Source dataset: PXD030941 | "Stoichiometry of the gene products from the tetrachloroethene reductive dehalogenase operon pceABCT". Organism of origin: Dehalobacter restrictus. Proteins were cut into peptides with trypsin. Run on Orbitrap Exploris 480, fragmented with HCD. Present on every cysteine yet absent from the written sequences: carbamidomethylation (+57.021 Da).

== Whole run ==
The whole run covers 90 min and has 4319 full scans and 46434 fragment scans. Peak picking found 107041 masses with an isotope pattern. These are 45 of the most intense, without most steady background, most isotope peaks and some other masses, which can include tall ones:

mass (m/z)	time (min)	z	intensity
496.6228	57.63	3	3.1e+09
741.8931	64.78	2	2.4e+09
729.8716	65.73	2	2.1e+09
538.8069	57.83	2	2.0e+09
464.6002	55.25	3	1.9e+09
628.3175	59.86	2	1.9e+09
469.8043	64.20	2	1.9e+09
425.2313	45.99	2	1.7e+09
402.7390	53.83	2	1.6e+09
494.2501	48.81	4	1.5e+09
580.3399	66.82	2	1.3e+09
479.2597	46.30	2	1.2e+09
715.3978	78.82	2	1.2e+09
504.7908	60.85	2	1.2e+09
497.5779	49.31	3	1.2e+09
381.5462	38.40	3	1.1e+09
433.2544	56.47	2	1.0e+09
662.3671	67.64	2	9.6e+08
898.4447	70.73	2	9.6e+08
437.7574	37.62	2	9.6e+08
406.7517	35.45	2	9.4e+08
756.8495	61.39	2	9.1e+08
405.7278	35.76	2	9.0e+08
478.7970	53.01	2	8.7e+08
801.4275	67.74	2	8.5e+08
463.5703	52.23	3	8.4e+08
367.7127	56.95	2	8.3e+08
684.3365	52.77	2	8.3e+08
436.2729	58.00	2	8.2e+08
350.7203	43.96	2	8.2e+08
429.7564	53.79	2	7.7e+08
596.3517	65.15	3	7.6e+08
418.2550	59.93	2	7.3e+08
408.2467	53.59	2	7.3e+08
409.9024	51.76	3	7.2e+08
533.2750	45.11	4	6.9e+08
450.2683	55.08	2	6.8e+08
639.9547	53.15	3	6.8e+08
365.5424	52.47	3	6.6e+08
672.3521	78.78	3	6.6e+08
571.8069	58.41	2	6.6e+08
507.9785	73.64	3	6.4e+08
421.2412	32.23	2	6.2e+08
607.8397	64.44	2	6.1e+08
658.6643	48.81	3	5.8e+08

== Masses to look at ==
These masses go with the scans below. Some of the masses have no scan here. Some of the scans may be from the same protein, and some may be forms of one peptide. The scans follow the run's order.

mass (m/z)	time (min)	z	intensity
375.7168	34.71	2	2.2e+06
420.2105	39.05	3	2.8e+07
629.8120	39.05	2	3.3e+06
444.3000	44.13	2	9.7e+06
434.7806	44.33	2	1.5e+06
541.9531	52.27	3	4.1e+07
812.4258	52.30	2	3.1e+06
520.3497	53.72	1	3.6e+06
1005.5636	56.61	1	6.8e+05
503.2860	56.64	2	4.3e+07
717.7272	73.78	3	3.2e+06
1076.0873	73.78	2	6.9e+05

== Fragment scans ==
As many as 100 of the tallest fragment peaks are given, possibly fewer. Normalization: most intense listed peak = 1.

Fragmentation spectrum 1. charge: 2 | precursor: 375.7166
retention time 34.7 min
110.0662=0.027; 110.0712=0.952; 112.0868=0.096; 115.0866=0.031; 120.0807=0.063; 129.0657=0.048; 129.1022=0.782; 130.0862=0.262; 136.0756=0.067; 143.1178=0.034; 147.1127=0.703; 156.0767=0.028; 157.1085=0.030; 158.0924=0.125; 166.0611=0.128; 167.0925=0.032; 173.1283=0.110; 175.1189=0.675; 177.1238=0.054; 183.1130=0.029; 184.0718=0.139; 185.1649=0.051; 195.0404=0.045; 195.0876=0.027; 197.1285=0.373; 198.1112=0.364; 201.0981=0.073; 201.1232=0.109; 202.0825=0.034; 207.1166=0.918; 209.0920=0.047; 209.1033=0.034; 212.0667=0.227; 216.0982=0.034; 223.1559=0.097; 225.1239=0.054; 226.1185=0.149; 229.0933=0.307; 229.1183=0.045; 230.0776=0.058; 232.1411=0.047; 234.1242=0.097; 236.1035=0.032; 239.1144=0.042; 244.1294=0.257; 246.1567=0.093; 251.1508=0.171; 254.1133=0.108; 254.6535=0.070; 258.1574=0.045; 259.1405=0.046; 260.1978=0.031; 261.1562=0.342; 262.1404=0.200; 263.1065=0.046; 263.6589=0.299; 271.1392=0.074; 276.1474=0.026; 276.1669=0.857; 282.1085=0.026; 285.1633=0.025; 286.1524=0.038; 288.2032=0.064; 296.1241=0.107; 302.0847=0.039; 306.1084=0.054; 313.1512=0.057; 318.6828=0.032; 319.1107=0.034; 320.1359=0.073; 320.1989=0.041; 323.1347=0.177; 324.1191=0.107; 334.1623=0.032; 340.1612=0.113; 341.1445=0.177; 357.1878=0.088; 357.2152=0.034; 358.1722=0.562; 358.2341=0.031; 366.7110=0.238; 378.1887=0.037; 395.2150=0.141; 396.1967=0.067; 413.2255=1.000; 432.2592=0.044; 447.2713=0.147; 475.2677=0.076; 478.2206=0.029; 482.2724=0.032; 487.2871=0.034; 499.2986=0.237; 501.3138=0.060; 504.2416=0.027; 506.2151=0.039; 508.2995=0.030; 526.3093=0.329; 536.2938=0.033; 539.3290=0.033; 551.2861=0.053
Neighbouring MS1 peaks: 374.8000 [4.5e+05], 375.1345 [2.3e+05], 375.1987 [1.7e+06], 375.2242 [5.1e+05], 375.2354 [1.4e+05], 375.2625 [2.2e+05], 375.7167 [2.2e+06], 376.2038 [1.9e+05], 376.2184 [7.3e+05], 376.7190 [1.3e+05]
Peptide candidates: no peptide assigned

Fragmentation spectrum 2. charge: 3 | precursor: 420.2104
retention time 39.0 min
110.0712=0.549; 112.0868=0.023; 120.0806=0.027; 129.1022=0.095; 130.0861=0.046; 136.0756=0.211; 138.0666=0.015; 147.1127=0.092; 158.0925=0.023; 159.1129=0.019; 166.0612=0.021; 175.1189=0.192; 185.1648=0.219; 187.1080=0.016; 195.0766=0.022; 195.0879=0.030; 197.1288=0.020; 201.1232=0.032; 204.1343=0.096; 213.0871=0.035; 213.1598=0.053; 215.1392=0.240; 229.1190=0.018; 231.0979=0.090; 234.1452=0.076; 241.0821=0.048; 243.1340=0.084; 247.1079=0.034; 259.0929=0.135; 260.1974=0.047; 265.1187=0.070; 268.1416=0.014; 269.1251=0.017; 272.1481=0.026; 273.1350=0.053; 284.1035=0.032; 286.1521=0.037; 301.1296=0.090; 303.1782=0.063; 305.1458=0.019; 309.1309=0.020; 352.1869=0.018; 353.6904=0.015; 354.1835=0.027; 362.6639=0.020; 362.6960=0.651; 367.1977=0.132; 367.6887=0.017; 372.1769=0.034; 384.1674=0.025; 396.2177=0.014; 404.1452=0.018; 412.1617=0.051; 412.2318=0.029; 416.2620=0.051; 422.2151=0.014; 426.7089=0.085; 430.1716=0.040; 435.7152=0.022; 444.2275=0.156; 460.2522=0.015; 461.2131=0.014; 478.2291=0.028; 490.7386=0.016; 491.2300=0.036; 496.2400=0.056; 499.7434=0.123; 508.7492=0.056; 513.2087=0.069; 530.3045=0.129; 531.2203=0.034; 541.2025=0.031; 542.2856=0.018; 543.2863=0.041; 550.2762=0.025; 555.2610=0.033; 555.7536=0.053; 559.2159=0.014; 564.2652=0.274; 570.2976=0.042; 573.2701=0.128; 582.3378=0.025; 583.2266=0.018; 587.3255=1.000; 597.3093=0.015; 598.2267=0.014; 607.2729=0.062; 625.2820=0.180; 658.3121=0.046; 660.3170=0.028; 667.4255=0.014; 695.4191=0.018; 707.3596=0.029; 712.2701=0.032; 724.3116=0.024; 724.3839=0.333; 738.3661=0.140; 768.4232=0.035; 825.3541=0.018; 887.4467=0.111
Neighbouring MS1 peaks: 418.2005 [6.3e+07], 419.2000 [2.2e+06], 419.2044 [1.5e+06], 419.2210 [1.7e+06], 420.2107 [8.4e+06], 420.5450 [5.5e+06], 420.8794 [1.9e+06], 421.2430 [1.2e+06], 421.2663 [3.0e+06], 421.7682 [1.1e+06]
Peptide candidates:
1) LEEYHGNLQR, probability 0.99
Ion assignments: imm H (110.07); imm R-NH3 (112.09); imm Y (136.08); y1-NH3 (158.09); y1 (175.12); internal-HG (195.09); a2 (215.14); internal-EE-CO (231.10); internal-EE-H2O (241.08); b2 (243.13); internal-EE (259.09); internal-YH-CO (273.14); y2-NH3 (286.15); internal-YH (301.13); y2 (303.18); internal-HGN (309.13); y6-NH3^2 (354.18); y6^2 (362.70); b3 (372.18); internal-EYH-H2O (412.16); y3 (416.26); internal-HGNL (422.22); internal-EYH (430.17); y7-NH3^2 (435.72); y7^2 (444.23); y8-H2O^2 (499.74); y8^2 (508.75); y4 (530.30); internal-EEYH (559.22); y9-H2O^2 (564.27); y5-NH3 (570.30); y9^2 (573.27); y5 (587.33); y6-NH3 (707.36); y6 (724.38); b7-H2O (825.35); y7 (887.45)

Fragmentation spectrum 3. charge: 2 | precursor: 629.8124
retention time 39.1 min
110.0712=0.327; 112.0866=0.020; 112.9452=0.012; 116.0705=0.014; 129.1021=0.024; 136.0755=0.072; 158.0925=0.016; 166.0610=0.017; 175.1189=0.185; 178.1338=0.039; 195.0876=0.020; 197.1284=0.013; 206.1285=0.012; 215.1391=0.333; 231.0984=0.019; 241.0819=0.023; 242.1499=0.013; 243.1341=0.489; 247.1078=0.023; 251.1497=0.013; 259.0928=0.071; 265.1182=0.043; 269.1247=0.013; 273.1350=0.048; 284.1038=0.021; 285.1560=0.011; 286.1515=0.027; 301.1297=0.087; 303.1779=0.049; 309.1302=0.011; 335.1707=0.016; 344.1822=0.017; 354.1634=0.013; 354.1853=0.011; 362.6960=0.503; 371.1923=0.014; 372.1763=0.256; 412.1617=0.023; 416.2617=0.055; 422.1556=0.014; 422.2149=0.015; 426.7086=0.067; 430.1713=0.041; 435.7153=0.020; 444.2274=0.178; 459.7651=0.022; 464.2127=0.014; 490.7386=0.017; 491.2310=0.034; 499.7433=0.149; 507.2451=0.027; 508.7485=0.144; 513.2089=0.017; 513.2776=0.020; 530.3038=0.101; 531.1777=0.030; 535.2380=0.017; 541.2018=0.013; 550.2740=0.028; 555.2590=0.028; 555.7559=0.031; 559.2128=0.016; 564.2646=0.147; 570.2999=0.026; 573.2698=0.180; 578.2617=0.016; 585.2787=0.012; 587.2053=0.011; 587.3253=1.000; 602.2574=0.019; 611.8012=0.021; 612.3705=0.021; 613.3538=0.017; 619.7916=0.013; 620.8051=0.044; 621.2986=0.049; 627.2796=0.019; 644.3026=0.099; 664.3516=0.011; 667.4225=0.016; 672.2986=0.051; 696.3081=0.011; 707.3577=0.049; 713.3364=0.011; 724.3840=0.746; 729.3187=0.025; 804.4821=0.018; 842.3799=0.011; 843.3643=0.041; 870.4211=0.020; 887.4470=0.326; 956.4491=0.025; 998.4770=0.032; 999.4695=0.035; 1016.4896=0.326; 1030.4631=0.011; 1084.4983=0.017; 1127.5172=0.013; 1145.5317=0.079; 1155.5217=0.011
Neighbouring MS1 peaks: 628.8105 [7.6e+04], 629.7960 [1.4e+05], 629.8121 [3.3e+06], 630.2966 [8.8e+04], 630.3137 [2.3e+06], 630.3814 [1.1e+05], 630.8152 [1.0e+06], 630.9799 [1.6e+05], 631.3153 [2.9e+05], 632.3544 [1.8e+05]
The same neutral mass as scan 2, at another charge and at about the same time. Recurring here: scan 2's y4, y5, y6, y6^2, y7, y7^2, y8^2 and y9^2.
Peptide candidates:
1) LEEYHGNLQR, probability 0.99
Ion assignments: imm H (110.07); imm R-NH3 (112.09); imm Y (136.08); y1-NH3 (158.09); y1 (175.12); internal-HG (195.09); a2 (215.14); internal-EE-CO (231.10); internal-EE-H2O (241.08); internal-LQ (242.15); b2 (243.13); internal-EE (259.09); internal-YH-CO (273.14); internal-GNL (285.16); y2-NH3 (286.15); internal-YH (301.13); y2 (303.18); internal-HGN (309.13); a3 (344.18); b3-H2O (354.16); y6-NH3^2 (354.19); y6^2 (362.70); b3 (372.18); internal-EYH-H2O (412.16); y3 (416.26); internal-EEY (422.16); internal-HGNL (422.21); internal-EYH (430.17); y7-NH3^2 (435.72); y7^2 (444.23); y8-H2O^2 (499.74); a4 (507.25); y8^2 (508.75); y4-NH3 (513.28); y4 (530.30); b4 (535.24); internal-EEYH (559.21); y9-H2O^2 (564.26); y5-NH3 (570.30); y9^2 (573.27); y5 (587.33); precursor-H2O^2 (620.81); precursor-NH3^2 (621.30); a5 (644.30); b5 (672.30); y6-NH3 (707.36); y6 (724.38); b6 (729.32); b7 (843.36); y7-NH3 (870.42); y7 (887.45); b8 (956.45); y8-H2O (998.48); y8-NH3 (999.47); y8 (1016.49); b9 (1084.50); y9-H2O (1127.52); y9 (1145.53)

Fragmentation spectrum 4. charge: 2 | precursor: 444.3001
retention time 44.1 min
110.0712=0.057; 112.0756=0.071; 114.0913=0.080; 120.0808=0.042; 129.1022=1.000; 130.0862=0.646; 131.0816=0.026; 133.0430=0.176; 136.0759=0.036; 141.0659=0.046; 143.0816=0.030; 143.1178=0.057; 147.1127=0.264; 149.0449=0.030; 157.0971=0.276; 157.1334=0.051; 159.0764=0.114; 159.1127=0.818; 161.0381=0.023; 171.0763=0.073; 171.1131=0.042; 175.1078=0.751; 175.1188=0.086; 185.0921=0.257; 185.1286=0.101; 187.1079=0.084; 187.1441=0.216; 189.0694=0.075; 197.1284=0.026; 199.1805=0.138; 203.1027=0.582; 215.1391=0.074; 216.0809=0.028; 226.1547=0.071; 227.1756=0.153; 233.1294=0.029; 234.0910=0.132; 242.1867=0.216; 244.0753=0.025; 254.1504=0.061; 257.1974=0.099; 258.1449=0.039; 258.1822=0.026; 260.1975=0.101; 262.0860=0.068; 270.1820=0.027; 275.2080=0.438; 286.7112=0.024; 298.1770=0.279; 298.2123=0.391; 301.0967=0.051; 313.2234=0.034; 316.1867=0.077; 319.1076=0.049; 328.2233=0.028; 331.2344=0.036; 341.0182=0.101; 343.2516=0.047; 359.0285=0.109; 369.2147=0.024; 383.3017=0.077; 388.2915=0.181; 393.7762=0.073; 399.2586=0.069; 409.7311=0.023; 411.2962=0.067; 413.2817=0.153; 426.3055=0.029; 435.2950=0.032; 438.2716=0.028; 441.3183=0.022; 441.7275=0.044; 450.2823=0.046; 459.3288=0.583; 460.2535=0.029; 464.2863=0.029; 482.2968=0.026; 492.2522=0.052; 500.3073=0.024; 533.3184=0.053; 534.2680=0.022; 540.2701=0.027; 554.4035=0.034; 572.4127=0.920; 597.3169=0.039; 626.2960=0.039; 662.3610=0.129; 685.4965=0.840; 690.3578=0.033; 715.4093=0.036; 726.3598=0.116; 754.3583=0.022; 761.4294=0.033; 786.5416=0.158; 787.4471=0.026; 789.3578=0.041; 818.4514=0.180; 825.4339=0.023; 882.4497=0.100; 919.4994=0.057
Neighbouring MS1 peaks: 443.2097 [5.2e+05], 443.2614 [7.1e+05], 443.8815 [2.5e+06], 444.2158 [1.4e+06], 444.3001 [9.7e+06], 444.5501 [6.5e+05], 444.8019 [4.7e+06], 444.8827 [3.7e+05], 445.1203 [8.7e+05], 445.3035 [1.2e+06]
Peptide candidates:
1) TTIIAIKK, probability 0.99
Ion assignments: y1-H2O (129.10); y1-NH3 (130.09); y1 (147.11); internal-IA-CO (157.13); a2 (175.11); b2-H2O (185.09); internal-IA (185.13); internal-TI-CO (187.14); internal-TI-H2O (197.13); internal-II-CO (199.18); b2 (203.10); internal-TI (215.14); internal-II (227.18); internal-IK (242.19); y2-H2O (257.20); y2-NH3 (258.18); y2 (275.21); y5^2 (286.71); b3-H2O (298.18); internal-IIA (298.21); internal-AIK (313.22); b3 (316.19); internal-TII (328.22); y6^2 (343.25); y3 (388.29); y7^2 (393.78); internal-TIIA (399.26); internal-IIAI (411.30); internal-IAIK (426.31); precursor-H2O^2 (435.30); y4-H2O (441.32); y4 (459.33); b5-H2O (482.30); b5 (500.31); y5 (572.41); y6 (685.50); y7 (786.54)

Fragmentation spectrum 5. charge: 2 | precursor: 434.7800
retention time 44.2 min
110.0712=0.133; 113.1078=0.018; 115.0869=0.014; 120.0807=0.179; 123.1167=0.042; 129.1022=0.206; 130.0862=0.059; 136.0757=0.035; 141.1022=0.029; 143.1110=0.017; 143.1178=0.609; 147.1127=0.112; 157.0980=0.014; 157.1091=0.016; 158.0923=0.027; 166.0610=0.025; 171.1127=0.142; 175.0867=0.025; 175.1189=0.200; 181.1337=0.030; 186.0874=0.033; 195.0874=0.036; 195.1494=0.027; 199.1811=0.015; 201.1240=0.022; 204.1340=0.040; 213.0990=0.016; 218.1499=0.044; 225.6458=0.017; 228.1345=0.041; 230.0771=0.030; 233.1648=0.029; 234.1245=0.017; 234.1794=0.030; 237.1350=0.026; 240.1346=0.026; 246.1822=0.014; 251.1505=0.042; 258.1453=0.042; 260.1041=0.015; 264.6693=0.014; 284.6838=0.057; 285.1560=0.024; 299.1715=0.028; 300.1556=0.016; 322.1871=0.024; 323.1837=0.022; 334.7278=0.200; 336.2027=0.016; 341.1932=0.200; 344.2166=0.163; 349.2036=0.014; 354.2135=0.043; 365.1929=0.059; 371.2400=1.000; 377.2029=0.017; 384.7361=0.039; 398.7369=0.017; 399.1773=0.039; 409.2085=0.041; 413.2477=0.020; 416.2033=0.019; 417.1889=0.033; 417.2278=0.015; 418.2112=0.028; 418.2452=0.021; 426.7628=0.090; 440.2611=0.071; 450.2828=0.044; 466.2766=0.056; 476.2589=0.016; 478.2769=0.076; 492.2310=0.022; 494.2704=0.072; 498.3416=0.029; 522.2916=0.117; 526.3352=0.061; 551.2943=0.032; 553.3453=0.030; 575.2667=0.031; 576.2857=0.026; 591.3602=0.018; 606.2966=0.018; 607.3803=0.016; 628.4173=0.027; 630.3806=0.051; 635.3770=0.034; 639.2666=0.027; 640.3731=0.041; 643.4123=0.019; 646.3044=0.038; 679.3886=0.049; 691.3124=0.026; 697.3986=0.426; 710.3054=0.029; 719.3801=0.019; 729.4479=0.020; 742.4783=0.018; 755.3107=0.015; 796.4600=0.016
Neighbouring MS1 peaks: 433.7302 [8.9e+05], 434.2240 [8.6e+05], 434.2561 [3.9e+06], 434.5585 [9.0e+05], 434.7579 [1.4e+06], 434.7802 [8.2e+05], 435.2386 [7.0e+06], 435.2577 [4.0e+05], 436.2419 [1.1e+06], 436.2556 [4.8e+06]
Peptide candidates: not identified
Several fragments fit a peptide of similar m/z: IHGGILAM[Oxidation]DTEK, 3+, precursor 434.22. Ions: y1 (147.11); b2 (251.15); b4 (365.19); y3 (377.20); b5 (478.28); y4 (492.23); b6 (591.36); y5 (639.27); y6 (710.31)

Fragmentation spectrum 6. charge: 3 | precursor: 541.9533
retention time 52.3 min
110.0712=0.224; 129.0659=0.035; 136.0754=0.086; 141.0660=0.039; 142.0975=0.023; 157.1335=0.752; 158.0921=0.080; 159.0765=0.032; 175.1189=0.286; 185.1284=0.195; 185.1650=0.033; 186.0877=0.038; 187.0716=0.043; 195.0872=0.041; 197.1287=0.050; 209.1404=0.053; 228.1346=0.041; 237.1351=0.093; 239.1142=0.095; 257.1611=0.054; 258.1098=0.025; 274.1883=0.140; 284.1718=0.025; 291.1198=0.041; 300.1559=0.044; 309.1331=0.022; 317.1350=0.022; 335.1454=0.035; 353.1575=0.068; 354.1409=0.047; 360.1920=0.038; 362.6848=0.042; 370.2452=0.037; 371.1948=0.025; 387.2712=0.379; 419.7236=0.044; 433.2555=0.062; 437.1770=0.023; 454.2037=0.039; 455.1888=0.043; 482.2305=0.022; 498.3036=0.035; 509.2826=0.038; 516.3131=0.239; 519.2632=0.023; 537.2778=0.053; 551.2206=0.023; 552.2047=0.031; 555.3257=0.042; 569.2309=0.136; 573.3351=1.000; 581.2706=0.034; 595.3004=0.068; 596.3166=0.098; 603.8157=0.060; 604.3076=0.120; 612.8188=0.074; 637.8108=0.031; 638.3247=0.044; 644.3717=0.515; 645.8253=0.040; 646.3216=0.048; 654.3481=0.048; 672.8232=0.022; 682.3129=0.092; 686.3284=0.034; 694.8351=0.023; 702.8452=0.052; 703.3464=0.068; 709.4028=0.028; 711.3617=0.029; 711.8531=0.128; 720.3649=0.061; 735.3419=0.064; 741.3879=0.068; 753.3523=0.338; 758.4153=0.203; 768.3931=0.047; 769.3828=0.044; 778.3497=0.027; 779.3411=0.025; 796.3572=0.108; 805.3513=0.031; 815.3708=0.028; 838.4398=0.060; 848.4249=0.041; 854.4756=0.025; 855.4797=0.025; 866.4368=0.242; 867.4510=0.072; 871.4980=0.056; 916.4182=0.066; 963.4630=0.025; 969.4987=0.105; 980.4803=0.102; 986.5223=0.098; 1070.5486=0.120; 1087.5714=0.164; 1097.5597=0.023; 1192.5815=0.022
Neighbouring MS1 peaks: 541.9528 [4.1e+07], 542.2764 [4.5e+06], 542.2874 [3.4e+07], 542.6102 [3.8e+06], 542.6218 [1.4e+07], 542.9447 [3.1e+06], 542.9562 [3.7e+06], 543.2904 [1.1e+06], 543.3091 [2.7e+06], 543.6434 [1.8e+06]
Peptide candidates:
1) ALNTHTDLNAGELVR, probability 0.99
Ion assignments: imm H (110.07); internal-AG (129.07); a2 (157.13); y1-NH3 (158.09); internal-GE-CO (159.08); y1 (175.12); b2 (185.13); internal-NA (186.09); internal-GE (187.07); internal-LN (228.13); internal-TH (239.11); y2-NH3 (257.16); internal-AGE (258.11); y2 (274.19); internal-GEL (300.16); internal-NTH-H2O (335.15); internal-NTH (353.16); internal-HTD (354.14); y3-NH3 (370.25); y7-NH3^2 (371.19); y3 (387.27); internal-NTHT (454.20); internal-THTD (455.19); b9-NH3^2 (482.23); y4-H2O (498.30); a5 (509.28); y4 (516.31); b5-H2O (519.26); b5 (537.28); y5-H2O (555.33); y5 (573.34); y11-H2O^2 (603.82); y11-NH3^2 (604.31); y11^2 (612.82); b6 (638.32); y6 (644.37); y13-H2O^2 (711.36); y13-NH3^2 (711.85); y13^2 (720.36); b7-H2O (735.34); y7-NH3 (741.39); b7 (753.35); y7 (758.42); y14-NH3^2 (768.39); a8 (838.44); b8-H2O (848.42); y8-NH3 (854.48); y8-NH3 isotope (855.48); b8 (866.44); y8 (871.50); y9-NH3 (969.50); b9 (980.48); y9 (986.52); y10-NH3 (1070.55); y10 (1087.57)
Likely co-fragmented peptide: HVPVYITEDMVGHK, 3+, precursor 542.28. Ions: b2 (237.14); y2 (284.17); b4 (433.26); b5 (596.32); y6 (686.33); b6 (709.40); y7 (815.37); y8 (916.42)

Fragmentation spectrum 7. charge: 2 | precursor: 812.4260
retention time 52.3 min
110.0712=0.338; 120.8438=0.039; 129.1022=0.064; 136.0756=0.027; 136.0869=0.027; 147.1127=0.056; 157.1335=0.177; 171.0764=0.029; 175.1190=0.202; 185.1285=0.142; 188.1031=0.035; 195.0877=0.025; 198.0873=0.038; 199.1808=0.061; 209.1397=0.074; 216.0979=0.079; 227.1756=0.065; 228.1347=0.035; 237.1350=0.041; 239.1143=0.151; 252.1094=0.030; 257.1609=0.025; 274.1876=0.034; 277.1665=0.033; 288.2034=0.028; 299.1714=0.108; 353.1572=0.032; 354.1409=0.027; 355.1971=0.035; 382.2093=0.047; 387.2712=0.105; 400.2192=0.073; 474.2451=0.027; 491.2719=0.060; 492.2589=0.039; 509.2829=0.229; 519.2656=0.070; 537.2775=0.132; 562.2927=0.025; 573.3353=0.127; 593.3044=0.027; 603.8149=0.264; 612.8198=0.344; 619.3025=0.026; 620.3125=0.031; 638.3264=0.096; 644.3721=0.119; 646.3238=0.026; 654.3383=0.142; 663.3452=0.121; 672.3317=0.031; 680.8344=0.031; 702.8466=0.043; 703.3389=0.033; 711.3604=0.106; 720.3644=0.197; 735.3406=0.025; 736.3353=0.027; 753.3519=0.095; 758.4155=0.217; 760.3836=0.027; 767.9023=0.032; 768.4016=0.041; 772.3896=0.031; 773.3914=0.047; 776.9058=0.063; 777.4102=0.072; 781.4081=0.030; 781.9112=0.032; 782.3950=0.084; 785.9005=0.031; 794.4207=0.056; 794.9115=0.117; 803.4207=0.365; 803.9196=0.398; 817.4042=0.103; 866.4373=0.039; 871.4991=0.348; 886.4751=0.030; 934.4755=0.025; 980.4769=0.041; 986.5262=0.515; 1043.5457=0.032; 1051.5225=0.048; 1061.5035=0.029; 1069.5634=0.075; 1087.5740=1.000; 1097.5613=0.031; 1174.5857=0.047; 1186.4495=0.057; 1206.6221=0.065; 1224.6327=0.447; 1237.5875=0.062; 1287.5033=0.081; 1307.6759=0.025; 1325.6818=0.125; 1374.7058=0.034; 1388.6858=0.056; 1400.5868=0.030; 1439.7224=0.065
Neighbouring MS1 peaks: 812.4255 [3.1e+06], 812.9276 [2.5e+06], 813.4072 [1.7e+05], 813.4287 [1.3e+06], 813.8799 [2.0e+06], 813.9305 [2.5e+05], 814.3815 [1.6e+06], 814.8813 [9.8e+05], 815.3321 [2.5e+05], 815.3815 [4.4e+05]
The same neutral mass as scan 6, at another charge and at about the same time. Shared peaks include that scan's y5, y6, y7, y8, y9, y10, y11^2 and y13^2.
Peptide candidates:
1) ALNTHTDLNAGELVR, probability 0.99
Ion assignments: imm H (110.07); a2 (157.13); y1 (175.12); b2 (185.13); internal-NT-CO (188.10); internal-NT-H2O (198.09); internal-NT (216.10); internal-LN (228.13); internal-TH (239.11); y2-NH3 (257.16); y2 (274.19); b3 (299.17); internal-NTH (353.16); internal-HTD (354.14); b4-H2O (382.21); y3 (387.27); b4 (400.22); a5 (509.28); b5-H2O (519.27); b5 (537.28); y5 (573.34); y11-H2O^2 (603.81); y11^2 (612.82); b6-H2O (620.31); b6 (638.33); y6 (644.37); y12-H2O^2 (654.34); y12^2 (663.35); y13-H2O^2 (711.36); y13^2 (720.36); b7-H2O (735.34); b7 (753.35); y7 (758.42); y14-H2O^2 (767.90); y14-NH3^2 (768.40); y14^2 (776.91); y14^2 isotope (777.41); precursor-H2O^2 (803.42); precursor-NH3^2 (803.92); b8 (866.44); y8 (871.50); b9 (980.48); y9 (986.53); b10 (1051.52); y10-H2O (1069.56); y10 (1087.57); y11-H2O (1206.62); y11 (1224.63); b12 (1237.59); y12-H2O (1307.68); y12 (1325.68); y13 (1439.72)

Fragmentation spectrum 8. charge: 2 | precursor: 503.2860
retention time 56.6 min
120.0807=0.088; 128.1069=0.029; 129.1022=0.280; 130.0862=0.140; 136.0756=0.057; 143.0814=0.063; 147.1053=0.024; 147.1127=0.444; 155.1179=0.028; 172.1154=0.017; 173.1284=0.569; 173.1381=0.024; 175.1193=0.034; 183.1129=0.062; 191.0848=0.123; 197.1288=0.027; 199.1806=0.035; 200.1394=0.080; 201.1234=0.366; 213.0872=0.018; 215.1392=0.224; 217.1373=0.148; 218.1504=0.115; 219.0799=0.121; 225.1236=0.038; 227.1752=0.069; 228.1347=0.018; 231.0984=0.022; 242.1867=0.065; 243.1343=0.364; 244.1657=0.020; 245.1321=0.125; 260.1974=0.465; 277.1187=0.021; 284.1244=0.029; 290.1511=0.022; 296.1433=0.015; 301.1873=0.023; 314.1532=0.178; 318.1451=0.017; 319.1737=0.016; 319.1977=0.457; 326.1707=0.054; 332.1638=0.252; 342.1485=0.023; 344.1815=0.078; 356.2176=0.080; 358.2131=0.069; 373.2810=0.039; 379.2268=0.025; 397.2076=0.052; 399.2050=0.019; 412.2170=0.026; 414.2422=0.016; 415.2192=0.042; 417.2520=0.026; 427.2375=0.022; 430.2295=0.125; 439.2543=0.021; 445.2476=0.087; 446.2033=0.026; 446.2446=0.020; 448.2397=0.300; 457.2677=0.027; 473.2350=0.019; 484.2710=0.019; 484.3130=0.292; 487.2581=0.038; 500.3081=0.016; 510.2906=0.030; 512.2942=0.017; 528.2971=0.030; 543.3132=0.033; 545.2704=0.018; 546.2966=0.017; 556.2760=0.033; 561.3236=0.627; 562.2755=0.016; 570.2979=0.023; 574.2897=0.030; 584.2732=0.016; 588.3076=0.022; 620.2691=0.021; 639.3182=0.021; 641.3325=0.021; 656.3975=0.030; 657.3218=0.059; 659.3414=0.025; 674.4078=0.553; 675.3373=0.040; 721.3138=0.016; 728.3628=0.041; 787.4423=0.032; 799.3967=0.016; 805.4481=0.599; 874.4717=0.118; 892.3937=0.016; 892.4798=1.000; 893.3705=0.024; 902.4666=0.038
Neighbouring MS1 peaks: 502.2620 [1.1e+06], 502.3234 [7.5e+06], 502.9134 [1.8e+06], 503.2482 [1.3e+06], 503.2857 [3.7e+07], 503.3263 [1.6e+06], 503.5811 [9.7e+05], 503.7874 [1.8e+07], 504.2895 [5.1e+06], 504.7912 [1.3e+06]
Peptide candidates:
1) ISMLLETAK, probability 0.99
Ion assignments: y1-H2O (129.10); y1-NH3 (130.09); y1 (147.11); a2 (173.13); b2-H2O (183.11); internal-SM-CO (191.08); internal-LL-CO (199.18); y2-H2O (200.14); b2 (201.12); internal-ET-H2O (213.09); internal-LE-CO (215.14); internal-ML-CO (217.14); y2 (218.15); internal-SM (219.08); internal-LE-H2O (225.12); internal-LL (227.18); internal-ET (231.10); internal-LE (243.13); internal-ML (245.13); y3-H2O (301.19); b3-H2O (314.15); y3 (319.20); internal-LET-H2O (326.17); b3 (332.16); internal-LET (344.18); internal-LLE (356.22); internal-MLL (358.21); internal-LETA (415.22); a4 (417.25); b4-H2O (427.24); y4-H2O (430.23); b4 (445.25); y4 (448.24); internal-LLET (457.27); internal-MLLE (487.26); y5-H2O (543.31); y5 (561.32); y6-H2O (656.40); y6 (674.41); y7-H2O (787.44); y7 (805.45); y8-H2O (874.47); y8 (892.48)

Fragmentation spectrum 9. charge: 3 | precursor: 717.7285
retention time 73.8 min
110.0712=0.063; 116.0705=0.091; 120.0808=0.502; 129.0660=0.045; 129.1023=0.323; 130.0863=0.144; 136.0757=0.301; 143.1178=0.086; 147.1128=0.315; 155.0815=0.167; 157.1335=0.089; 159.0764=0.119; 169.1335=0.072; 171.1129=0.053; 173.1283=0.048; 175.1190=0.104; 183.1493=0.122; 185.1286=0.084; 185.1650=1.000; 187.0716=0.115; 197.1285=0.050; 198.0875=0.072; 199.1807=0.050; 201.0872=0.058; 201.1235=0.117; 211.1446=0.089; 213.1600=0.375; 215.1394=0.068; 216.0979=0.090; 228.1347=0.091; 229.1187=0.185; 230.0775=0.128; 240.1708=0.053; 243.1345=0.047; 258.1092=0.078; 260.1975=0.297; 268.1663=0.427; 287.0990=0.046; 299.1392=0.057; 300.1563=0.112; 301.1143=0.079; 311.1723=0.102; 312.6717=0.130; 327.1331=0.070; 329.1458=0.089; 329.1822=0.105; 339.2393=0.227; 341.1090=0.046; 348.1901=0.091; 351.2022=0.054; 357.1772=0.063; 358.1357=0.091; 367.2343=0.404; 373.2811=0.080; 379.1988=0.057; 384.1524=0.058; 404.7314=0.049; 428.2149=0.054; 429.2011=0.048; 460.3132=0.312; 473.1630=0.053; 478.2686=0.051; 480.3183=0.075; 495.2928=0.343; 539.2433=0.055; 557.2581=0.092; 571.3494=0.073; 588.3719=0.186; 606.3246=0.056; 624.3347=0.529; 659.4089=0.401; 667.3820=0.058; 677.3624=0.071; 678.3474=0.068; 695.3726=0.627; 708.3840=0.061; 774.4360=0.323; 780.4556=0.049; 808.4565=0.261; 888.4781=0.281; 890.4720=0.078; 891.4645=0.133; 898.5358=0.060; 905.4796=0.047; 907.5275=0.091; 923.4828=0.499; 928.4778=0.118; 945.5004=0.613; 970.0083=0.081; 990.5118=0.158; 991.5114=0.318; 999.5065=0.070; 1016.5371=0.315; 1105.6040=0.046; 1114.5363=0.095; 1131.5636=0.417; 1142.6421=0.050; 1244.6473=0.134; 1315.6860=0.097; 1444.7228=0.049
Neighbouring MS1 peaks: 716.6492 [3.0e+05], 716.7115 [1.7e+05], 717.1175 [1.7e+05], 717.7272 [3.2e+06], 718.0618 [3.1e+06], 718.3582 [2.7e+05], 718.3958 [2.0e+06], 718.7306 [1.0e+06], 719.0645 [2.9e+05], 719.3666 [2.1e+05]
Peptide candidates:
1) LVPGLVQEALDAGNDAQSILK, probability 0.99
Ion assignments: internal-AG (129.07); y1-H2O (129.10); y1-NH3 (130.09); internal-GL-CO (143.12); y1 (147.11); internal-PG (155.08); internal-AL-CO (157.13); internal-DA-CO (159.08); internal-VP-CO (169.13); internal-GL (171.11); internal-SI-CO (173.13); internal-AL (185.13); a2 (185.17); internal-DA (187.07); internal-VP (197.13); internal-QS-H2O (198.09); internal-EA (201.09); internal-SI (201.12); b2 (213.16); internal-QS (216.10); internal-VQ (228.13); internal-LD (229.12); internal-ND (230.08); internal-QE (258.11); y2 (260.20); internal-PGL (268.17); internal-GND (287.10); internal-ALD (300.16); internal-NDA (301.11); internal-QSI-H2O (311.17); internal-QEA (329.15); internal-QSI (329.18); a4 (339.24); internal-VQE (357.18); internal-DAGN (358.14); b4 (367.23); y3 (373.28); internal-VQEA (428.21); internal-EALD (429.20); y4 (460.31); b5 (480.32); internal-PGLVQ (495.29); y5-NH3 (571.35); y5 (588.37); internal-PGLVQE (624.33); y6 (659.41); y7 (774.44); y8 (888.48); b9 (907.53); y9-NH3 (928.48); y9 (945.50); y19^2 (970.01); y10-NH3 (999.51); y10 (1016.54); y11-NH3 (1114.54); y11 (1131.56); y12 (1244.65); y13 (1315.69); y14 (1444.72)

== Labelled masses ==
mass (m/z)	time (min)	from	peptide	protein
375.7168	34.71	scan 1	unknown	-
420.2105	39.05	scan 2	LEEYHGNLQR	hslV
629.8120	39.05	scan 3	LEEYHGNLQR	hslV
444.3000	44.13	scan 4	TTIIAIKK	hslV
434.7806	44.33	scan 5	unknown	-
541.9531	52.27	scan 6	ALNTHTDLNAGELVR	hslV
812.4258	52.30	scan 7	ALNTHTDLNAGELVR	hslV
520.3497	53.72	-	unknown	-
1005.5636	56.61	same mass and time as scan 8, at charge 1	ISMLLETAK	-
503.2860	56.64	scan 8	ISMLLETAK	-
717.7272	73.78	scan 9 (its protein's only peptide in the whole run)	LVPGLVQEALDAGNDAQSILK	Cobalamin-binding protein (A0A857DH95) (rests on one peptide)
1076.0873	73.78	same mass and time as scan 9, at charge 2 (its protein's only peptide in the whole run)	LVPGLVQEALDAGNDAQSILK	Cobalamin-binding protein (A0A857DH95) (rests on one peptide)

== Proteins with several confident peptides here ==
- Scans 2, 3, 4, 6 and 7: 3 peptides of ATP-dependent protease subunit HslV (hslV, A0A857DHT5). These scans cover residues 5-12, 69-78 and 140-154 of its 180 residues.